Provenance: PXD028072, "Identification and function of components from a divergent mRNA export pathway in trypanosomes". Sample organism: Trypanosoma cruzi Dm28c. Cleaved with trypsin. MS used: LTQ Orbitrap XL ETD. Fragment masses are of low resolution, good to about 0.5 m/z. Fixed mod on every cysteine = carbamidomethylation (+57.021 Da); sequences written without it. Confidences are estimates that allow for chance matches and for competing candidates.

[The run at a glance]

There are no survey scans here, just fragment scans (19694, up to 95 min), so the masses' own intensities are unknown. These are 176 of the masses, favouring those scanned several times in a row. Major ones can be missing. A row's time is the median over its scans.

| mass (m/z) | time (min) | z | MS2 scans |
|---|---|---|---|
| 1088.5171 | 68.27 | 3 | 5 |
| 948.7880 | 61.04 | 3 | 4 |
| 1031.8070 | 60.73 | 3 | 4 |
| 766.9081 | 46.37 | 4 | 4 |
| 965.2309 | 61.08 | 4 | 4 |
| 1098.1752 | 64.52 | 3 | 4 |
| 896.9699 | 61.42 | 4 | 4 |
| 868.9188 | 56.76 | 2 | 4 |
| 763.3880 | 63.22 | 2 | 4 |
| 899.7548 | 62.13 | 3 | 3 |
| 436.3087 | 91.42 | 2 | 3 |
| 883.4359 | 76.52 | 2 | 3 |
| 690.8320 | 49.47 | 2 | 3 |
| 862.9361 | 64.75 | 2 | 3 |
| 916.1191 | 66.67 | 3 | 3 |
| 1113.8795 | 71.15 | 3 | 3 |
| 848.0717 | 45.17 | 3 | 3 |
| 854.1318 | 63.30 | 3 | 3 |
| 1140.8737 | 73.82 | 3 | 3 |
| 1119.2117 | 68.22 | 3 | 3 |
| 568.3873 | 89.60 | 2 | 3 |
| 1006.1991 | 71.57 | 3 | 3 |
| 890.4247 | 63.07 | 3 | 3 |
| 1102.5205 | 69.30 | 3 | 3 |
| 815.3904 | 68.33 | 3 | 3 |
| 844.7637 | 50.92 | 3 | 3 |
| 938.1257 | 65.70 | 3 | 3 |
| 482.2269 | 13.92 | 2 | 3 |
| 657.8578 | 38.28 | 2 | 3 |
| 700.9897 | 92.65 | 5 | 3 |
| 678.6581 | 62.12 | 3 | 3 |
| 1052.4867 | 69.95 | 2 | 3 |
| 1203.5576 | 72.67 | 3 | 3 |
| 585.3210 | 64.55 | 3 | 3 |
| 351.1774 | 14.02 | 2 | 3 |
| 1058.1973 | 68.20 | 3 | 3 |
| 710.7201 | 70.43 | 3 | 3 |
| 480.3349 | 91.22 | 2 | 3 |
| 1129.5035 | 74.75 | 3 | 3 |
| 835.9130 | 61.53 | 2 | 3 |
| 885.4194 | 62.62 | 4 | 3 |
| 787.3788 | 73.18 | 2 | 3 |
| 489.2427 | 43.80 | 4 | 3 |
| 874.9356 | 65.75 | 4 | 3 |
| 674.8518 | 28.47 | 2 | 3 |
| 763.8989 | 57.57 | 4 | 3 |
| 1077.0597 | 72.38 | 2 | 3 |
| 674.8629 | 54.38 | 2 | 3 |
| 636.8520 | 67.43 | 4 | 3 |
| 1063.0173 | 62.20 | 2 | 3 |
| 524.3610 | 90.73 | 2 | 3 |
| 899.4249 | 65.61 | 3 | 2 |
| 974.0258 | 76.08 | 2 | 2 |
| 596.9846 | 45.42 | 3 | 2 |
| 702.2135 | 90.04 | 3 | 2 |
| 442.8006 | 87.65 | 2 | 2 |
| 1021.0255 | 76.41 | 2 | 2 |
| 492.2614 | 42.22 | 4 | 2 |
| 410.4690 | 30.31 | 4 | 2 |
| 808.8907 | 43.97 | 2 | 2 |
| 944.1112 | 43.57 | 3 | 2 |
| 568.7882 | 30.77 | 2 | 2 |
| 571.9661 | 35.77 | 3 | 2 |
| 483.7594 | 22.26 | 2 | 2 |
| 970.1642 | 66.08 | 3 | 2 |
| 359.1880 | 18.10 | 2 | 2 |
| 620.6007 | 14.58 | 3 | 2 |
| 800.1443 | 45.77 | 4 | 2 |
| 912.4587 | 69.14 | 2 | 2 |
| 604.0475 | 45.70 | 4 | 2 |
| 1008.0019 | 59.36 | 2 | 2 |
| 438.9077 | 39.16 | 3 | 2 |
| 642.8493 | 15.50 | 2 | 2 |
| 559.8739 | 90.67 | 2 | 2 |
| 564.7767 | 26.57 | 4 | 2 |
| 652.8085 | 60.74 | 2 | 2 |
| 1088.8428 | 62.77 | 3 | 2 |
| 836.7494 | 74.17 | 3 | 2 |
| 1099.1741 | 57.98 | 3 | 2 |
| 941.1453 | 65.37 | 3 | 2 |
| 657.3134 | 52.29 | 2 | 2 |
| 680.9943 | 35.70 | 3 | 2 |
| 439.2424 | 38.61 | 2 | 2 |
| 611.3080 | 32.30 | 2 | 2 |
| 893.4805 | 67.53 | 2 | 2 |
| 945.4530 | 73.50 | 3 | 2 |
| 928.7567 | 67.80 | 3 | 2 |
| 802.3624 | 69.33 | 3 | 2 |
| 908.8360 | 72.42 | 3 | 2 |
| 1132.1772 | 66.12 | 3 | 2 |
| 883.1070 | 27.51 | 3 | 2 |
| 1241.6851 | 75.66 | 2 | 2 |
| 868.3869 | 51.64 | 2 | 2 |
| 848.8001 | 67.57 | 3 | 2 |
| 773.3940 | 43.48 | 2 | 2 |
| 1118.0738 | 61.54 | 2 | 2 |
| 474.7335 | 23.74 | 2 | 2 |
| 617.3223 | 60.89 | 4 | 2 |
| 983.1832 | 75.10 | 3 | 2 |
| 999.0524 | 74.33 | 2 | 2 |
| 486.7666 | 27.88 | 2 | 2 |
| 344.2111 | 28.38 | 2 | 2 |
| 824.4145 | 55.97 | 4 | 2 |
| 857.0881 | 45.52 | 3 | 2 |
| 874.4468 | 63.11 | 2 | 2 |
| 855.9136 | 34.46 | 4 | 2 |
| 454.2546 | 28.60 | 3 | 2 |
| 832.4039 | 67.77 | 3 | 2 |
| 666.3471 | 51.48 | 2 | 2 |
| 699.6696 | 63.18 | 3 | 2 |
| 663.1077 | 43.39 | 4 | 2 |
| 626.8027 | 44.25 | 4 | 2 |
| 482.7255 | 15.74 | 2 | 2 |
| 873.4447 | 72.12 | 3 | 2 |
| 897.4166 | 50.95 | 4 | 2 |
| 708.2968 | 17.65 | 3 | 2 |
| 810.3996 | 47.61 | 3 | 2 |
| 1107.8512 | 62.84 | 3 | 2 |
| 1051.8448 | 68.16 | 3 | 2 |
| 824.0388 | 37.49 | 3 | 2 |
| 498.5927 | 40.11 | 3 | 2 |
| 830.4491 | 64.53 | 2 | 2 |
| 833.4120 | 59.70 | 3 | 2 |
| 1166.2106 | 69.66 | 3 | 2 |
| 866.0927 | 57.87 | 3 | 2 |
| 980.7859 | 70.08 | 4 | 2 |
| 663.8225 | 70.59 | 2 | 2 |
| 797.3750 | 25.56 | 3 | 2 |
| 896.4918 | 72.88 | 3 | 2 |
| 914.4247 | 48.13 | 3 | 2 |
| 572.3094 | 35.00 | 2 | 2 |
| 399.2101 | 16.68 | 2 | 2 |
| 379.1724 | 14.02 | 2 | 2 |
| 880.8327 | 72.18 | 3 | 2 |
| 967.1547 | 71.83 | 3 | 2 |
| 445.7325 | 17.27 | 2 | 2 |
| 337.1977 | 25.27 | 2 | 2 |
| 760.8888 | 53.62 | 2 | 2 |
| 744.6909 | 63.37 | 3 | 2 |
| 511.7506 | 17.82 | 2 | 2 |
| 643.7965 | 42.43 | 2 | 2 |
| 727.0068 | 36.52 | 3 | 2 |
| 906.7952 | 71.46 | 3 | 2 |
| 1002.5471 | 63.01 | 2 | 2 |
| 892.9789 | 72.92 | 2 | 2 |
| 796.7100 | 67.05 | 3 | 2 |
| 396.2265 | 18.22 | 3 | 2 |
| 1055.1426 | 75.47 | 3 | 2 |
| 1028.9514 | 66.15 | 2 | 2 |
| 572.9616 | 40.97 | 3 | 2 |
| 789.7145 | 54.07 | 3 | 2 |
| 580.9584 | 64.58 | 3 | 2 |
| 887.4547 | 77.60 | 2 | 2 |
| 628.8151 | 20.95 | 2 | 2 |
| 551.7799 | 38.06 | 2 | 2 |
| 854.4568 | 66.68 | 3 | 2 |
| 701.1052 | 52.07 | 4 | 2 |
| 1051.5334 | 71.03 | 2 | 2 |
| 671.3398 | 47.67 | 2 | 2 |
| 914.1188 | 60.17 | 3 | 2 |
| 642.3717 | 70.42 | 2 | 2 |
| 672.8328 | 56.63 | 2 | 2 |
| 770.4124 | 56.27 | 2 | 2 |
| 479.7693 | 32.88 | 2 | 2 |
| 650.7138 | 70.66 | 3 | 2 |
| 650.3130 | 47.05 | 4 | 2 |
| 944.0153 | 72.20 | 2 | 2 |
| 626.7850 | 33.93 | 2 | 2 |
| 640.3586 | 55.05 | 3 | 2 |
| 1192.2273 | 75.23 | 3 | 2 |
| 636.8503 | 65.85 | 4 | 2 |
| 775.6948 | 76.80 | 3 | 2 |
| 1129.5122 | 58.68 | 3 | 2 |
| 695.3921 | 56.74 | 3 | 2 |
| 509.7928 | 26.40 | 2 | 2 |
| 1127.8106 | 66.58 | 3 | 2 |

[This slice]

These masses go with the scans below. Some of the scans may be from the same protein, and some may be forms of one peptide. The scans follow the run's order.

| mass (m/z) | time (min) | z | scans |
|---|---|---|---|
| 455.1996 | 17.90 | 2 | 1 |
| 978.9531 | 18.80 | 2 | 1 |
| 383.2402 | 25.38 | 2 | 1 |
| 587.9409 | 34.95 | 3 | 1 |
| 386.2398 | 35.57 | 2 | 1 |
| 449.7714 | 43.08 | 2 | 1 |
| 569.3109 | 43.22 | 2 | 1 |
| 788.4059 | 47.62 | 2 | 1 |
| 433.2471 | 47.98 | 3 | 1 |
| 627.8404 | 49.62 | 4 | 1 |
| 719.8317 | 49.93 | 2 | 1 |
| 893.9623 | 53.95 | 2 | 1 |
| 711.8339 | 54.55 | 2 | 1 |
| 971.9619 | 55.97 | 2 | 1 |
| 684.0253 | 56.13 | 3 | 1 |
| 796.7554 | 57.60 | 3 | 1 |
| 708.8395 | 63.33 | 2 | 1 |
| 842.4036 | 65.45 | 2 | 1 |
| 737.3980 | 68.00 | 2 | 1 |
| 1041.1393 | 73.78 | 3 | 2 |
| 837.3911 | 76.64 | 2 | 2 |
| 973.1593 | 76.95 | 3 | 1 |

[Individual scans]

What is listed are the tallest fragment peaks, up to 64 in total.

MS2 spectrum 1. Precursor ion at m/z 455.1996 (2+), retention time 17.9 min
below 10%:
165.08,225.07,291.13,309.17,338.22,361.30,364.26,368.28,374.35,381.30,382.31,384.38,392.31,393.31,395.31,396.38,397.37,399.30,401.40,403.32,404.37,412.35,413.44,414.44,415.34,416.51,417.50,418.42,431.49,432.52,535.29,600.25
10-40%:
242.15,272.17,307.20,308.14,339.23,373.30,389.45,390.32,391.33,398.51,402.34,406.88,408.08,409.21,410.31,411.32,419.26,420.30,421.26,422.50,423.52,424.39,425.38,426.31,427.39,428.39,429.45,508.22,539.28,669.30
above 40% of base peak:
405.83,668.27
What each peak is:
- y_2, 307.20
- y_4, 508.22
- y_5, 668.27
- b_2, 242.15
- b_3, 402.34
- b_2-NH3, 225.07
- y_5 13C, 669.30
Proposed peptides:
#1 LQCSNCK (prob. 80%)
#2 something else (prob. 20%)
Source protein: 60S ribosomal protein L44 (TCDM_14120, V5BRN9), if the peptide is right

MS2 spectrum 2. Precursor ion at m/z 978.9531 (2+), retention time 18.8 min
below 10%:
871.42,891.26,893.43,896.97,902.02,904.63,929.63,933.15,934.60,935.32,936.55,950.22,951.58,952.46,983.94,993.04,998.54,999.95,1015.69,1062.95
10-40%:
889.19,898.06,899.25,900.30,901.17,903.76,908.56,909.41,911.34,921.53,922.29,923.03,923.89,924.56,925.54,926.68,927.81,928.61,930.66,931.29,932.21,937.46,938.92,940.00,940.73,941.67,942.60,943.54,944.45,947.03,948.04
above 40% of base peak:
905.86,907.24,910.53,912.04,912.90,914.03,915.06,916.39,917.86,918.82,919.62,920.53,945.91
What each peak is: none made
Proposed peptides: none found

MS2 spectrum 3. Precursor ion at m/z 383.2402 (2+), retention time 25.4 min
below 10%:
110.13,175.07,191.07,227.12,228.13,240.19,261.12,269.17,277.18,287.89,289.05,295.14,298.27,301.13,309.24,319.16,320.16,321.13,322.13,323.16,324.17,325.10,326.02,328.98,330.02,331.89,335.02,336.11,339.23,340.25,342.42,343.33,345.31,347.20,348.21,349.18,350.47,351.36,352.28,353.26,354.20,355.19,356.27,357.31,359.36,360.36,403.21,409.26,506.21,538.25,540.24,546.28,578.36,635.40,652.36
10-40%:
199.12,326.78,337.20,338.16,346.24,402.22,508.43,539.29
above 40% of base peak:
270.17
What each peak is:
- y_1, 175.07
- y_3, 345.31
- y_4, 402.22
- y_5, 539.29
- y_6, 652.36
- y_6(2+), 326.78
- b_2, 227.12
- b_3-H2O, 346.24
- a_2, 199.12
- y_5(2+) or y_2-H2O, 270.17
- imm H, 110.13
- y_5 13C, 540.24
Proposed peptides:
#1 LIHGGIR (prob. 99%)
Source protein: Glycerol-3-phosphate dehydrogenase (TCDM_07435, V5AUH1)

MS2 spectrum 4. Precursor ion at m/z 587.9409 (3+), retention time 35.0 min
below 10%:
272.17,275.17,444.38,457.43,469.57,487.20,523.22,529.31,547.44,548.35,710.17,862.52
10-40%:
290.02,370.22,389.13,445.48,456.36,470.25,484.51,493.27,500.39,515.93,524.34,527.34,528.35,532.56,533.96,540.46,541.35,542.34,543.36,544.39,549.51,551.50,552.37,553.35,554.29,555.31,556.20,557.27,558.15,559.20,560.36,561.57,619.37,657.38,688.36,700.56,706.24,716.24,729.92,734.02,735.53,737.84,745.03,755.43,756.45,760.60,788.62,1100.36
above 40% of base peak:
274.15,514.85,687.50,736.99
What each peak is:
- y_2, 274.15
- y_9(2+), 514.85
- y_13(2+), 736.99
- b_2, 290.02
- b_5, 619.37
- b_13(2+), 745.03
- b_6-H2O, 716.24
- y_3 or b_3, 389.13
- y_12(2+) or b_12(2+), 687.50
Proposed peptides:
#1 CEVTEDVRPSEADVR (prob. 99%)
Source protein: Glycerol-3-phosphate dehydrogenase (TCDM_07435, V5AUH1)

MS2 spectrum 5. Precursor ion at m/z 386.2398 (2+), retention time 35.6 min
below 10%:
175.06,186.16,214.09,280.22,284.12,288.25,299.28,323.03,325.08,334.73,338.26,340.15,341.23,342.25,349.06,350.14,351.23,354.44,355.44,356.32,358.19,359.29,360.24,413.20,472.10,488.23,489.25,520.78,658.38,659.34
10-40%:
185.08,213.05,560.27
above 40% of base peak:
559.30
What each peak is:
- y_2, 288.25
- y_3, 359.29
- y_4, 488.23
- y_5, 559.30
- y_6, 658.38
- b_2, 213.05
- b_3, 284.12
- y_3-H2O, 341.23
- a_2, 185.08
- y_3 13C, 360.24
- y_4 13C, 489.25
- y_5 13C, 560.27
- y_6 13C, 659.34
Proposed peptides:
#1 LVAEALR (prob. 99%)
Source protein: Glycerol-3-phosphate dehydrogenase (TCDM_07435, V5AUH1)

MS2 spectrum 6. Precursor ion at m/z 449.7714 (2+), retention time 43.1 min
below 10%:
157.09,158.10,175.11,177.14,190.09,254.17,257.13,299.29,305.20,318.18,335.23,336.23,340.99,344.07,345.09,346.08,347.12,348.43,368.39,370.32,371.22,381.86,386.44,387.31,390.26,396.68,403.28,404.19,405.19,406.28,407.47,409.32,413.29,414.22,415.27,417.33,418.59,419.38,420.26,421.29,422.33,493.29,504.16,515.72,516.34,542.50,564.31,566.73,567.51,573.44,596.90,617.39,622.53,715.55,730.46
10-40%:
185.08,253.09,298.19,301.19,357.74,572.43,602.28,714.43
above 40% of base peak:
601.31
What each peak is:
- y_1, 175.11
- y_4(2+), 253.09
- y_5, 601.31
- y_5(2+), 301.19
- y_6, 714.43
- y_6(2+), 357.74
- y_7(2+), 414.22
- b_2, 185.08
- b_3, 298.19
- y_5 13C, 602.28
- y_6 13C, 715.55
Proposed peptides:
#1 AIIPEVTR (prob. 80%)
#2 something else (prob. 20%)
Source protein: Glycerol-3-phosphate dehydrogenase (TCDM_07435, V5AUH1), if the peptide is right

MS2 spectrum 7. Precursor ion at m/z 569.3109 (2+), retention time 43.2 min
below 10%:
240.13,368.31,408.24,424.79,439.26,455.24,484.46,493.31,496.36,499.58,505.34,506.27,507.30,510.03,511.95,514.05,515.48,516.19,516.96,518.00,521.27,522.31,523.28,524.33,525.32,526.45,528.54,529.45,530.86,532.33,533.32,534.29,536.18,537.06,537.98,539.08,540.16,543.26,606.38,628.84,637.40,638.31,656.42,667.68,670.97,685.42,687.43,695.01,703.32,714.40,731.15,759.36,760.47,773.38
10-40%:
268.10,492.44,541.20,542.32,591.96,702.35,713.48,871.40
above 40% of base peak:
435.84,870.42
What each peak is:
- y_6, 702.35
- y_7, 773.38
- y_8, 870.42
- y_8(2+), 435.84
- y_9(2+), 492.44
- y_10(2+), 541.20
- b_3, 268.10
- b_6, 533.32
- a_3, 240.13
- a_5, 408.24
- y_6 13C, 703.32
- y_8 13C, 871.40
Proposed peptides:
#1 GPLPAPSLEEK (prob. 99%)
Source protein: Peroxisome assembly protein (TCDM_05315, V5BED1)

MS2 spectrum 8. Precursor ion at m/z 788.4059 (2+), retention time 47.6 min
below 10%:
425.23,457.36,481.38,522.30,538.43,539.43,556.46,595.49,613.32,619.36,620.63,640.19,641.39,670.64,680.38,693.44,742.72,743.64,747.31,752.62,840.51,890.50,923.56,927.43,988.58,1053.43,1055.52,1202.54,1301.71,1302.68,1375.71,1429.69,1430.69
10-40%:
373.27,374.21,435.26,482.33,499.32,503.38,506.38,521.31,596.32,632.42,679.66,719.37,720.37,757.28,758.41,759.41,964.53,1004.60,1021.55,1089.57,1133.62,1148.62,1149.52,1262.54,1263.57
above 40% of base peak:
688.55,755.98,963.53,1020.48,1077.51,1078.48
What each peak is:
- y_3, 374.21
- y_4, 503.38
- y_5, 632.42
- y_6, 719.37
- y_8, 963.53
- y_9, 1020.48
- y_10, 1077.51
- y_11, 1148.62
- y_12, 1262.54
- y_13, 1375.71
- y_13(2+), 688.55
- b_5, 499.32
- b_6, 556.46
- b_7, 613.32
- b_12, 1202.54
- b_13, 1301.71
- b_14, 1429.69
- b_5-H2O, 481.38
- b_6-H2O, 538.43
- b_7-NH3, 596.32
- b_8-NH3, 693.44
- b_9-NH3, 840.51
- b_10-NH3, 927.43
- b_11-H2O, 1055.52
- b_5-NH3 or y_8(2+), 482.33
- y_10(2+) or b_6-NH3, 539.43
- y_6 13C, 720.37
- y_8 13C, 964.53
- y_9 13C, 1021.55
- y_10 13C, 1078.48
- y_11 13C, 1149.52
- y_12 13C, 1263.57
Proposed peptides:
#1 TVLNAGGPFSEEVQK (prob. 99%)
Source protein: Glycerol-3-phosphate dehydrogenase (TCDM_07435, V5AUH1)

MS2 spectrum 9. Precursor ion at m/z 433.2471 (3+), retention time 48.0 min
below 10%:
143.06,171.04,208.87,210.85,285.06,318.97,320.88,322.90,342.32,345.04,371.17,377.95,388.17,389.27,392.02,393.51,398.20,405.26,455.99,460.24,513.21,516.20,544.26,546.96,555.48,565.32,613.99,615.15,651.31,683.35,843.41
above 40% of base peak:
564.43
What each peak is:
- y_3, 388.17
- y_4, 516.20
- y_7, 843.41
- y_9(2+), 564.43
- y_10(2+), 613.99
- b_2, 171.04
- y_9-H2O(2+), 555.48
- a_2, 143.06
- y_3 13C, 389.27
Proposed peptides:
#1 AVFHLDVQQLK (prob. 99%)
Source protein: Glycerol-3-phosphate dehydrogenase (TCDM_07435, V5AUH1)

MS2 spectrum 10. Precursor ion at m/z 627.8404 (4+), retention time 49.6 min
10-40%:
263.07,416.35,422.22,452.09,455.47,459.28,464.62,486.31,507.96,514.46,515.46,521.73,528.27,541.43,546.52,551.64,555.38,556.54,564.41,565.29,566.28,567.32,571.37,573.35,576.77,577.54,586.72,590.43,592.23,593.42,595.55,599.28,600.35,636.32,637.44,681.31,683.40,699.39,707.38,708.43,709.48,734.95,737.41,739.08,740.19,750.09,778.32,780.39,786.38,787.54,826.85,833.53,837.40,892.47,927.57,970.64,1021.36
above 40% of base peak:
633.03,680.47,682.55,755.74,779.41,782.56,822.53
What each peak is:
- y_4, 486.31
- y_12(2+), 633.03
- y_13(2+), 682.55
- y_14(2+), 739.08
- y_15(2+), 782.56
- b_10(2+), 573.35
- b_16(2+), 837.40
- y_6-H2O, 680.47
- b_5-H2O, 599.28
- y_21(3+) or b_21(3+), 755.74
- y_6-H2O 13C, 681.31
Proposed peptides:
#1 LMEDKNTLSIVPSSGTHIVIEPK (prob. 90%)
Source protein: Glycerol-3-phosphate dehydrogenase (TCDM_07435, V5AUH1)

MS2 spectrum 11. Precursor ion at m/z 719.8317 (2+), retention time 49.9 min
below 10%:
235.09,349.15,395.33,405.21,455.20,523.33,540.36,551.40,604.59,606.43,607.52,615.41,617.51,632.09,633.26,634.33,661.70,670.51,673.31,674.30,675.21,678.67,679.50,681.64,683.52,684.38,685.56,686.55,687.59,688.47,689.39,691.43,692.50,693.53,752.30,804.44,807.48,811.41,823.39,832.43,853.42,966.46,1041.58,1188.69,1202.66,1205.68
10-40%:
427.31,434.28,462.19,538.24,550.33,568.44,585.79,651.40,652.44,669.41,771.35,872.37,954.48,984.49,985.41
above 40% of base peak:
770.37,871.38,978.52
What each peak is:
- y_3, 395.33
- y_5, 673.31
- y_6, 770.37
- y_7, 871.38
- y_8, 984.49
- y_10, 1188.69
- b_4, 455.20
- b_5, 568.44
- b_6, 669.41
- y_6-H2O, 752.30
- y_7-H2O, 853.42
- y_8-H2O, 966.46
- y_10-H2O(2+), 585.79
- b_5-H2O, 550.33
- b_6-H2O, 651.40
- a_5, 540.36
- a_4 or y_7-H2O(2+), 427.31
- b_5-H2O 13C, 551.40
- b_6-H2O 13C, 652.44
- b_6 13C, 670.51
- y_6 13C, 771.35
- y_7 13C, 872.37
- y_8 13C, 985.41
Proposed peptides:
#1 YSGFLTPYDTM[+15.9949]K (prob. 99%)
Source protein: Glycerol-3-phosphate dehydrogenase (TCDM_07435, V5AUH1)

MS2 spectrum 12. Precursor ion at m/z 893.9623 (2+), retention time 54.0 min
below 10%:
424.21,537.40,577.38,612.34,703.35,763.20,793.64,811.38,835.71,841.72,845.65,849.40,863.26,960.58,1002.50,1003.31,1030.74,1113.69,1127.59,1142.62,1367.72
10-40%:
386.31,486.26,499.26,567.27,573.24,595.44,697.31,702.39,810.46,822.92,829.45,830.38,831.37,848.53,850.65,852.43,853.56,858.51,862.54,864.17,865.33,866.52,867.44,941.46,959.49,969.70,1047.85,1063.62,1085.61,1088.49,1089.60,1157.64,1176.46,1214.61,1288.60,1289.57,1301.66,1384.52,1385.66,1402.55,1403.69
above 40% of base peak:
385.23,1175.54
What each peak is:
- y_3, 385.23
- y_4, 486.26
- y_5, 573.24
- y_6, 702.39
- y_7, 830.38
- y_8, 959.49
- y_9, 1088.49
- y_10, 1175.54
- y_11, 1288.60
- y_15(2+), 858.51
- b_5, 499.26
- b_6, 612.34
- b_10, 1085.61
- b_11, 1214.61
- b_12, 1301.66
- b_13, 1402.55
- y_8-H2O, 941.46
- b_8-H2O, 810.46
- y_6 13C, 703.35
- y_7 13C, 831.37
- y_8 13C, 960.58
- y_9 13C, 1089.60
- y_10 13C, 1176.46
- y_11 13C, 1289.57
- b_13 13C, 1403.69
Proposed peptides:
#1 ALSNLLSEEQESTPLR (prob. 99%)
Source protein: DnaJ chaperone protein (TCDM_00848, V5DSK9)

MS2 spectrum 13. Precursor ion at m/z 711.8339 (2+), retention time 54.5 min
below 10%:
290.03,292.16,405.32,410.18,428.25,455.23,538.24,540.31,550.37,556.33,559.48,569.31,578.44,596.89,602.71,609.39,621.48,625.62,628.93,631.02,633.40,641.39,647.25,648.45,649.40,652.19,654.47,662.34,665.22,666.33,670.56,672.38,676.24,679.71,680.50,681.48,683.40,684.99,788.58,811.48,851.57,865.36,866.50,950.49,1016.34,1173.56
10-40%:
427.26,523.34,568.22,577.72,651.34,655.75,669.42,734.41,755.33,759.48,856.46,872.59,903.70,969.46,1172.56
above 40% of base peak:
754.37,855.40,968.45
Compared with scan 11, the neutral mass is about 16.00 Da lighter. The peaks in common include scan 11's b_4, b_5 and b_6. Shifted by that mass: scan 11's y_6 to 754.37, y_7 to 855.40, y_8 to 968.45, y_10 to 1172.56.
What each peak is:
- y_6, 754.37
- y_7, 855.40
- y_8, 968.45
- y_10, 1172.56
- b_4, 455.23
- b_5, 568.22
- b_6, 669.42
- y_8-H2O, 950.49
- y_11-H2O(2+), 621.48
- b_3-H2O, 290.03
- b_5-H2O, 550.37
- b_6-H2O, 651.34
- a_4, 427.26
- a_5, 540.31
- a_6, 641.39
- b_5 13C, 569.31
- b_6-H2O 13C, 652.19
- b_6 13C, 670.56
- y_6 13C, 755.33
- y_7 13C, 856.46
- y_8 13C, 969.46
- y_10 13C, 1173.56
Proposed peptides:
#1 YSGFLTPYDTMK (prob. 90%)
Source protein: Glycerol-3-phosphate dehydrogenase (TCDM_07435, V5AUH1)

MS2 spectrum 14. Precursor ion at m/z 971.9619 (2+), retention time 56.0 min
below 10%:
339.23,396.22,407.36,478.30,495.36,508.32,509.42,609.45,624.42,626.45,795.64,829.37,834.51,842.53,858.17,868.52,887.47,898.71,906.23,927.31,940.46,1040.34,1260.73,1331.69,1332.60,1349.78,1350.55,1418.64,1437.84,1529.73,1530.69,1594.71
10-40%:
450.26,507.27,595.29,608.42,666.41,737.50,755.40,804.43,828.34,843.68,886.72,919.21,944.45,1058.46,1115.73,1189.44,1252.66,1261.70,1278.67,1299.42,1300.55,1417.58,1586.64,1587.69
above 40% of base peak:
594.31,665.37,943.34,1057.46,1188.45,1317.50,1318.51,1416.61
What each peak is:
- y_4, 450.26
- y_5, 507.27
- y_6, 594.31
- y_7, 665.37
- y_8, 828.34
- y_9, 943.34
- y_10, 1057.46
- y_11, 1188.45
- y_12, 1317.50
- y_13, 1416.61
- y_14, 1529.73
- y_15, 1586.64
- y_16(2+), 843.68
- b_7, 626.45
- b_8, 755.40
- b_12, 1278.67
- b_13, 1349.78
- b_16, 1594.71
- y_10-NH3, 1040.34
- y_12-H2O, 1299.42
- y_16-H2O(2+), 834.51
- b_4-H2O, 339.23
- b_5-H2O, 396.22
- b_6-H2O, 509.42
- b_7-H2O, 608.42
- b_8-H2O, 737.50
- b_9-H2O, 868.52
- b_13-H2O, 1331.69
- y_6 13C, 595.29
- b_7-H2O 13C, 609.45
- y_7 13C, 666.41
- y_8 13C, 829.37
- y_9 13C, 944.45
- y_10 13C, 1058.46
- y_11 13C, 1189.44
- y_12 13C, 1318.51
- y_13 13C, 1417.58
- y_14 13C, 1530.69
- y_15 13C, 1587.69
Proposed peptides:
#1 GLSVGLVEMNDYASGTSSR (prob. 99%)
Source protein: Glycerol-3-phosphate dehydrogenase (TCDM_07435, V5AUH1)

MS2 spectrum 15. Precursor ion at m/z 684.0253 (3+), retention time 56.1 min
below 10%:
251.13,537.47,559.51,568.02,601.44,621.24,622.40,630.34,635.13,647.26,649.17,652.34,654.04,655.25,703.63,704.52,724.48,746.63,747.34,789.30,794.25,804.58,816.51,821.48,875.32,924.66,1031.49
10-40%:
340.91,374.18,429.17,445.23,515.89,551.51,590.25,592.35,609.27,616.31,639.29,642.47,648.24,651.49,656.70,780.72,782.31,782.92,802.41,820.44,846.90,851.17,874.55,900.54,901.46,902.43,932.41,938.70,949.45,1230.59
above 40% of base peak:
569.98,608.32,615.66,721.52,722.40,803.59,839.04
What each peak is:
- y_3, 374.18
- y_4, 445.23
- y_5, 608.32
- y_6, 721.52
- y_7, 820.44
- y_8, 949.45
- y_16(2+), 900.54
- b_2, 251.13
- b_5, 592.35
- b_7, 802.41
- b_9(2+), 515.89
- b_10(2+), 551.51
- b_11, 1230.59
- b_11(2+), 615.66
- b_14(2+), 803.59
- b_15(2+), 839.04
- b_16(2+), 874.55
- b_17(2+), 938.70
- y_5-H2O, 590.25
- y_5 13C, 609.27
- y_6 13C, 722.40
- y_7 13C, 821.48
Proposed peptides:
#1 LHPDEPIVEAEVIYAAQR (prob. 99%)
Source protein: Glycerol-3-phosphate dehydrogenase (TCDM_07435, V5AUH1)

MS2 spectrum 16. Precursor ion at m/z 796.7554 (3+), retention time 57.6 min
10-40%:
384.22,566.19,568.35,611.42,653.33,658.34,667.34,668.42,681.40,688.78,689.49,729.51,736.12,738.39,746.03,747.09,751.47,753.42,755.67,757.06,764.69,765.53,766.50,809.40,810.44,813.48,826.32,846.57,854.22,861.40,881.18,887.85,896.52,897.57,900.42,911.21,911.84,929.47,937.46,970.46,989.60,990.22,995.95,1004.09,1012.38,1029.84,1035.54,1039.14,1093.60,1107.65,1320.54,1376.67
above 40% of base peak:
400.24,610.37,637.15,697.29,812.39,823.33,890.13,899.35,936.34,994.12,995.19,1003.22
What each peak is:
- y_3, 400.24
- y_5, 610.37
- y_6, 697.29
- y_7, 812.39
- y_8, 899.35
- y_18(2+), 861.40
- y_21(2+), 1003.22
- b_4, 384.22
- b_7, 667.34
- b_8, 738.39
- b_9, 809.40
- b_10, 896.52
- b_15(2+), 653.33
- b_16, 1376.67
- b_16(2+), 688.78
- b_19(2+), 846.57
- b_20(2+), 890.13
- b_22(2+), 995.19
- b_24(2+), 1107.65
- y_23-H2O(2+), 1093.60
- b_20-H2O(2+), 881.18
- b_21-H2O(2+), 929.47
- b_13(2+) or a_6, 568.35
- y_5 13C, 611.42
- y_7 13C, 813.48
- b_10 13C, 897.57
- y_8 13C, 900.42
Proposed peptides:
#1 ALQAPDAAASPAALGAISDSPLPQR (prob. 90%)
Source protein: Peroxisome assembly protein (TCDM_05315, V5BED1)

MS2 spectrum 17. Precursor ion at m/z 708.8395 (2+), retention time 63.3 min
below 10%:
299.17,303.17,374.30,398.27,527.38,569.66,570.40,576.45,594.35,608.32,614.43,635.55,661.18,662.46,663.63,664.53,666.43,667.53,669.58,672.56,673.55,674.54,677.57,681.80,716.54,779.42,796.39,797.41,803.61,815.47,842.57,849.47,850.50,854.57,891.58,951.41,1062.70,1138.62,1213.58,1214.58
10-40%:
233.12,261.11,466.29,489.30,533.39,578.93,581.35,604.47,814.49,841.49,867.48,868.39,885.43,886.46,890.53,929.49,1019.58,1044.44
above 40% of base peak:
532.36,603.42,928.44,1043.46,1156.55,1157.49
What each peak is:
- y_3, 303.17
- y_4, 466.29
- y_5, 581.35
- y_7, 841.49
- y_8, 928.44
- y_9, 1043.46
- y_10, 1156.55
- y_10(2+), 578.93
- y_11(2+), 635.55
- b_2, 261.11
- b_3, 374.30
- b_4, 489.30
- b_5, 576.45
- b_8, 951.41
- b_10, 1213.58
- y_10-H2O, 1138.62
- a_2, 233.12
- y_7 13C, 842.57
- y_8 13C, 929.49
- y_9 13C, 1044.44
- y_10 13C, 1157.49
- b_10 13C, 1214.58
Proposed peptides:
#1 FLLDSMEDYVGK (prob. 99%)
Source protein: Glycerol-3-phosphate dehydrogenase (TCDM_07435, V5AUH1)

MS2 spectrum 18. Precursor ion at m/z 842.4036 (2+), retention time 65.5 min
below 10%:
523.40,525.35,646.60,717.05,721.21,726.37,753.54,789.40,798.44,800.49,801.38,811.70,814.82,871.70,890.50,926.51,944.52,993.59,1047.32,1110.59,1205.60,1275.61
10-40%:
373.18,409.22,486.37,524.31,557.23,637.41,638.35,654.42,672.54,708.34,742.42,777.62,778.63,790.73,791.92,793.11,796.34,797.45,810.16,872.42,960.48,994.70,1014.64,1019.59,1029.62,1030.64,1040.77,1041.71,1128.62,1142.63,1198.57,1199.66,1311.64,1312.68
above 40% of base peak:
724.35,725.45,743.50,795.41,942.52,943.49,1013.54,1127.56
What each peak is:
- y_3, 409.22
- y_4, 524.31
- y_5, 637.41
- y_6, 724.35
- y_7, 795.41
- y_8, 942.52
- y_9, 1013.54
- y_10, 1127.56
- y_11, 1198.57
- y_12, 1311.64
- b_3, 373.18
- b_4, 486.37
- b_5, 557.23
- b_7, 742.42
- b_9, 960.48
- b_12, 1275.61
- b_8-NH3, 872.42
- b_11-H2O, 1142.63
- y_4 13C, 525.35
- y_5 13C, 638.35
- y_6 13C, 725.45
- y_7 13C, 796.34
- y_8 13C, 943.49
- y_9 13C, 1014.64
- y_10 13C, 1128.62
- y_11 13C, 1199.66
- y_12 13C, 1312.68
Proposed peptides:
#1 NEELANAFASLDSFR (prob. 99%)
Source protein: Glycerol-3-phosphate dehydrogenase (TCDM_07435, V5AUH1)

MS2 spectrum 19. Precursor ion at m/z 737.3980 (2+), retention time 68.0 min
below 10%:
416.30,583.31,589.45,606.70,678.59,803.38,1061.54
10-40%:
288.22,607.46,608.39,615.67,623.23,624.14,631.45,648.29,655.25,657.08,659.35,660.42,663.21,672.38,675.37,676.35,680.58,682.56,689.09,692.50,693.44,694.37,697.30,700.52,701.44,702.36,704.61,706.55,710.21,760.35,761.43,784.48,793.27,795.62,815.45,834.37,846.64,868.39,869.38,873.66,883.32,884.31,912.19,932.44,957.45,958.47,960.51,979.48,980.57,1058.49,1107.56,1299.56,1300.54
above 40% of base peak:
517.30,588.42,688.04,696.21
What each peak is:
- y_2, 288.22
- y_3, 416.30
- y_4, 517.30
- y_5, 588.42
- y_6, 659.35
- y_7, 760.35
- y_9, 960.51
- b_8, 815.45
- b_10, 957.45
- b_11, 1058.49
- b_13, 1299.56
- b_6-H2O, 583.31
- b_9-H2O, 868.39
- y_5 13C, 589.45
- y_6 13C, 660.42
- y_7 13C, 761.43
- b_9-H2O 13C, 869.38
- b_10 13C, 958.47
Proposed peptides:
#1 [+42.0106]-AGTLESITAATQLR (prob. 99%)
Source protein: DUF4200 domain-containing protein (TCDM_07755, V5ATV5)

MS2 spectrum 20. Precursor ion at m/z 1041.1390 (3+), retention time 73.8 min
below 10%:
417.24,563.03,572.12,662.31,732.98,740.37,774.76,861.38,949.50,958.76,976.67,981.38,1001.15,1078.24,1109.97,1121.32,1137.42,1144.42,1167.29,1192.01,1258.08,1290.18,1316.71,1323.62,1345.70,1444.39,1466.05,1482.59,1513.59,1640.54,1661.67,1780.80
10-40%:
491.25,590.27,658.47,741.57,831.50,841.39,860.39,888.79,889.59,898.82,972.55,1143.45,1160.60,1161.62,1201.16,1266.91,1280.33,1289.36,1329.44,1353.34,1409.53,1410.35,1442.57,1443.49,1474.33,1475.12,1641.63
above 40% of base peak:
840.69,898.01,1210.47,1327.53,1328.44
What each peak is: none made
Proposed peptides: none found

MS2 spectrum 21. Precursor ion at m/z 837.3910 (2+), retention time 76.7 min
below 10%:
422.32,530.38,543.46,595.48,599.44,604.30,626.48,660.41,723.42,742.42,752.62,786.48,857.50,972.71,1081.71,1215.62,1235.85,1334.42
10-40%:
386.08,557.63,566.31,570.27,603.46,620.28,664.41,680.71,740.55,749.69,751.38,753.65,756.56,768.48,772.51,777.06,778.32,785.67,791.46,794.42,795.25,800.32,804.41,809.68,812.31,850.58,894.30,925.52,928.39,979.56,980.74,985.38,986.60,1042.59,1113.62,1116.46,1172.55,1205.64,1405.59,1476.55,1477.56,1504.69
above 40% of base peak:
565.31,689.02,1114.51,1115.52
What each peak is: none made
Proposed peptides: no peptide assigned

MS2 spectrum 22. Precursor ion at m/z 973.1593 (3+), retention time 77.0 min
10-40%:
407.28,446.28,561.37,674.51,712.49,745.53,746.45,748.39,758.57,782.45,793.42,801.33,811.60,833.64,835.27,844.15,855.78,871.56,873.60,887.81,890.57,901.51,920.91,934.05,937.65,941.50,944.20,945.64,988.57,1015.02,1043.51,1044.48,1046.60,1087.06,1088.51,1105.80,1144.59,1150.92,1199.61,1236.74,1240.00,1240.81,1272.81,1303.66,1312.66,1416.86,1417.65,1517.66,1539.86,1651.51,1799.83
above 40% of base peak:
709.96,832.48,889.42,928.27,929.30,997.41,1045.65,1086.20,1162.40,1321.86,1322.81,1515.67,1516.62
What each peak is:
- y_4, 446.28
- y_5, 561.37
- y_6, 674.51
- y_7, 745.53
- y_8, 832.48
- y_9, 889.42
- y_10, 988.57
- y_11, 1045.65
- y_12, 1144.59
- b_7, 748.39
- b_12, 1303.66
- b_13, 1416.86
- b_14, 1515.67
- b_14(2+), 758.57
- b_17(2+), 844.15
- b_18(2+), 887.81
- b_21(2+), 1015.02
- b_22(2+), 1043.51
- b_26(2+), 1236.74
- b_28(2+), 1321.86
- b_19-H2O(2+), 928.27
- b_28-H2O(2+), 1312.66
- y_8 13C, 833.64
- y_9 13C, 890.57
- y_11 13C, 1046.60
- b_14 13C, 1516.62
Proposed peptides:
#1 AFDSPETPMDVLIVGGGSVGVGSALDAVTR (prob. 90%)
Source protein: Glycerol-3-phosphate dehydrogenase (TCDM_07435, V5AUH1)

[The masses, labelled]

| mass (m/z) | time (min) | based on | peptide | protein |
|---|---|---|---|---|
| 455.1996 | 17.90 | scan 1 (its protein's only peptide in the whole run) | LQCSNCK (uncertain) | 60S ribosomal protein L44 (V5BRN9), if the peptide is right (rests on one peptide) |
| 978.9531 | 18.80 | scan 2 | unknown | - |
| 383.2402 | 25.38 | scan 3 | LIHGGIR | Glycerol-3-phosphate dehydrogenase (V5AUH1) |
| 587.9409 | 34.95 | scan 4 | CEVTEDVRPSEADVR | Glycerol-3-phosphate dehydrogenase (V5AUH1) |
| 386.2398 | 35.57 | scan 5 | LVAEALR | Glycerol-3-phosphate dehydrogenase (V5AUH1) |
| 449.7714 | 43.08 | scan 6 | AIIPEVTR (uncertain) | Glycerol-3-phosphate dehydrogenase (V5AUH1), if the peptide is right |
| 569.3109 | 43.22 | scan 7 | GPLPAPSLEEK | Peroxisome assembly protein (V5BED1) |
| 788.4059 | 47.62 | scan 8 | TVLNAGGPFSEEVQK | Glycerol-3-phosphate dehydrogenase (V5AUH1) |
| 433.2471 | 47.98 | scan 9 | AVFHLDVQQLK | Glycerol-3-phosphate dehydrogenase (V5AUH1) |
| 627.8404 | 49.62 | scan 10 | LMEDKNTLSIVPSSGTHIVIEPK | Glycerol-3-phosphate dehydrogenase (V5AUH1) |
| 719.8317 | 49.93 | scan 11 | YSGFLTPYDTM[+15.9949]K | Glycerol-3-phosphate dehydrogenase (V5AUH1) |
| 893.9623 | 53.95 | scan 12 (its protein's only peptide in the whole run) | ALSNLLSEEQESTPLR | DnaJ chaperone protein (V5DSK9) (rests on one peptide) |
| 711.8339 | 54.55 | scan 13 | YSGFLTPYDTMK | Glycerol-3-phosphate dehydrogenase (V5AUH1) |
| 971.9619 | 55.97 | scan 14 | GLSVGLVEMNDYASGTSSR | Glycerol-3-phosphate dehydrogenase (V5AUH1) |
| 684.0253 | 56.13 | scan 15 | LHPDEPIVEAEVIYAAQR | Glycerol-3-phosphate dehydrogenase (V5AUH1) |
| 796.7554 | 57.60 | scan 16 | ALQAPDAAASPAALGAISDSPLPQR | Peroxisome assembly protein (V5BED1) |
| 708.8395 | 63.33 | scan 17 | FLLDSMEDYVGK | Glycerol-3-phosphate dehydrogenase (V5AUH1) |
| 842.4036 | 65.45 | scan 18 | NEELANAFASLDSFR | Glycerol-3-phosphate dehydrogenase (V5AUH1) |
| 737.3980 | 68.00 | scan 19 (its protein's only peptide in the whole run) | [+42.0106]-AGTLESITAATQLR | DUF4200 domain-containing protein (V5ATV5) (rests on one peptide) |
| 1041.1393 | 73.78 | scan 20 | unknown | - |
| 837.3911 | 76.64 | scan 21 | unknown | - |
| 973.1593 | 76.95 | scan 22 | AFDSPETPMDVLIVGGGSVGVGSALDAVTR | Glycerol-3-phosphate dehydrogenase (V5AUH1) |

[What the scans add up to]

- Scans 3, 4, 5, 8, 9, 10, 11, 13, 14, 15, 17, 18 and 22: 12 peptides of Glycerol-3-phosphate dehydrogenase (TCDM_07435, V5AUH1). These scans cover residues 149-197, 201-207, 212-229, 280-291, 377-414, 450-476, 613-630 and 677-691 of its 693 residues. Scan 6 may belong here too.
- Scans 7 and 16: 2 peptides of Peroxisome assembly protein (TCDM_05315, V5BED1). These scans cover residues 111-146 of its 410 residues.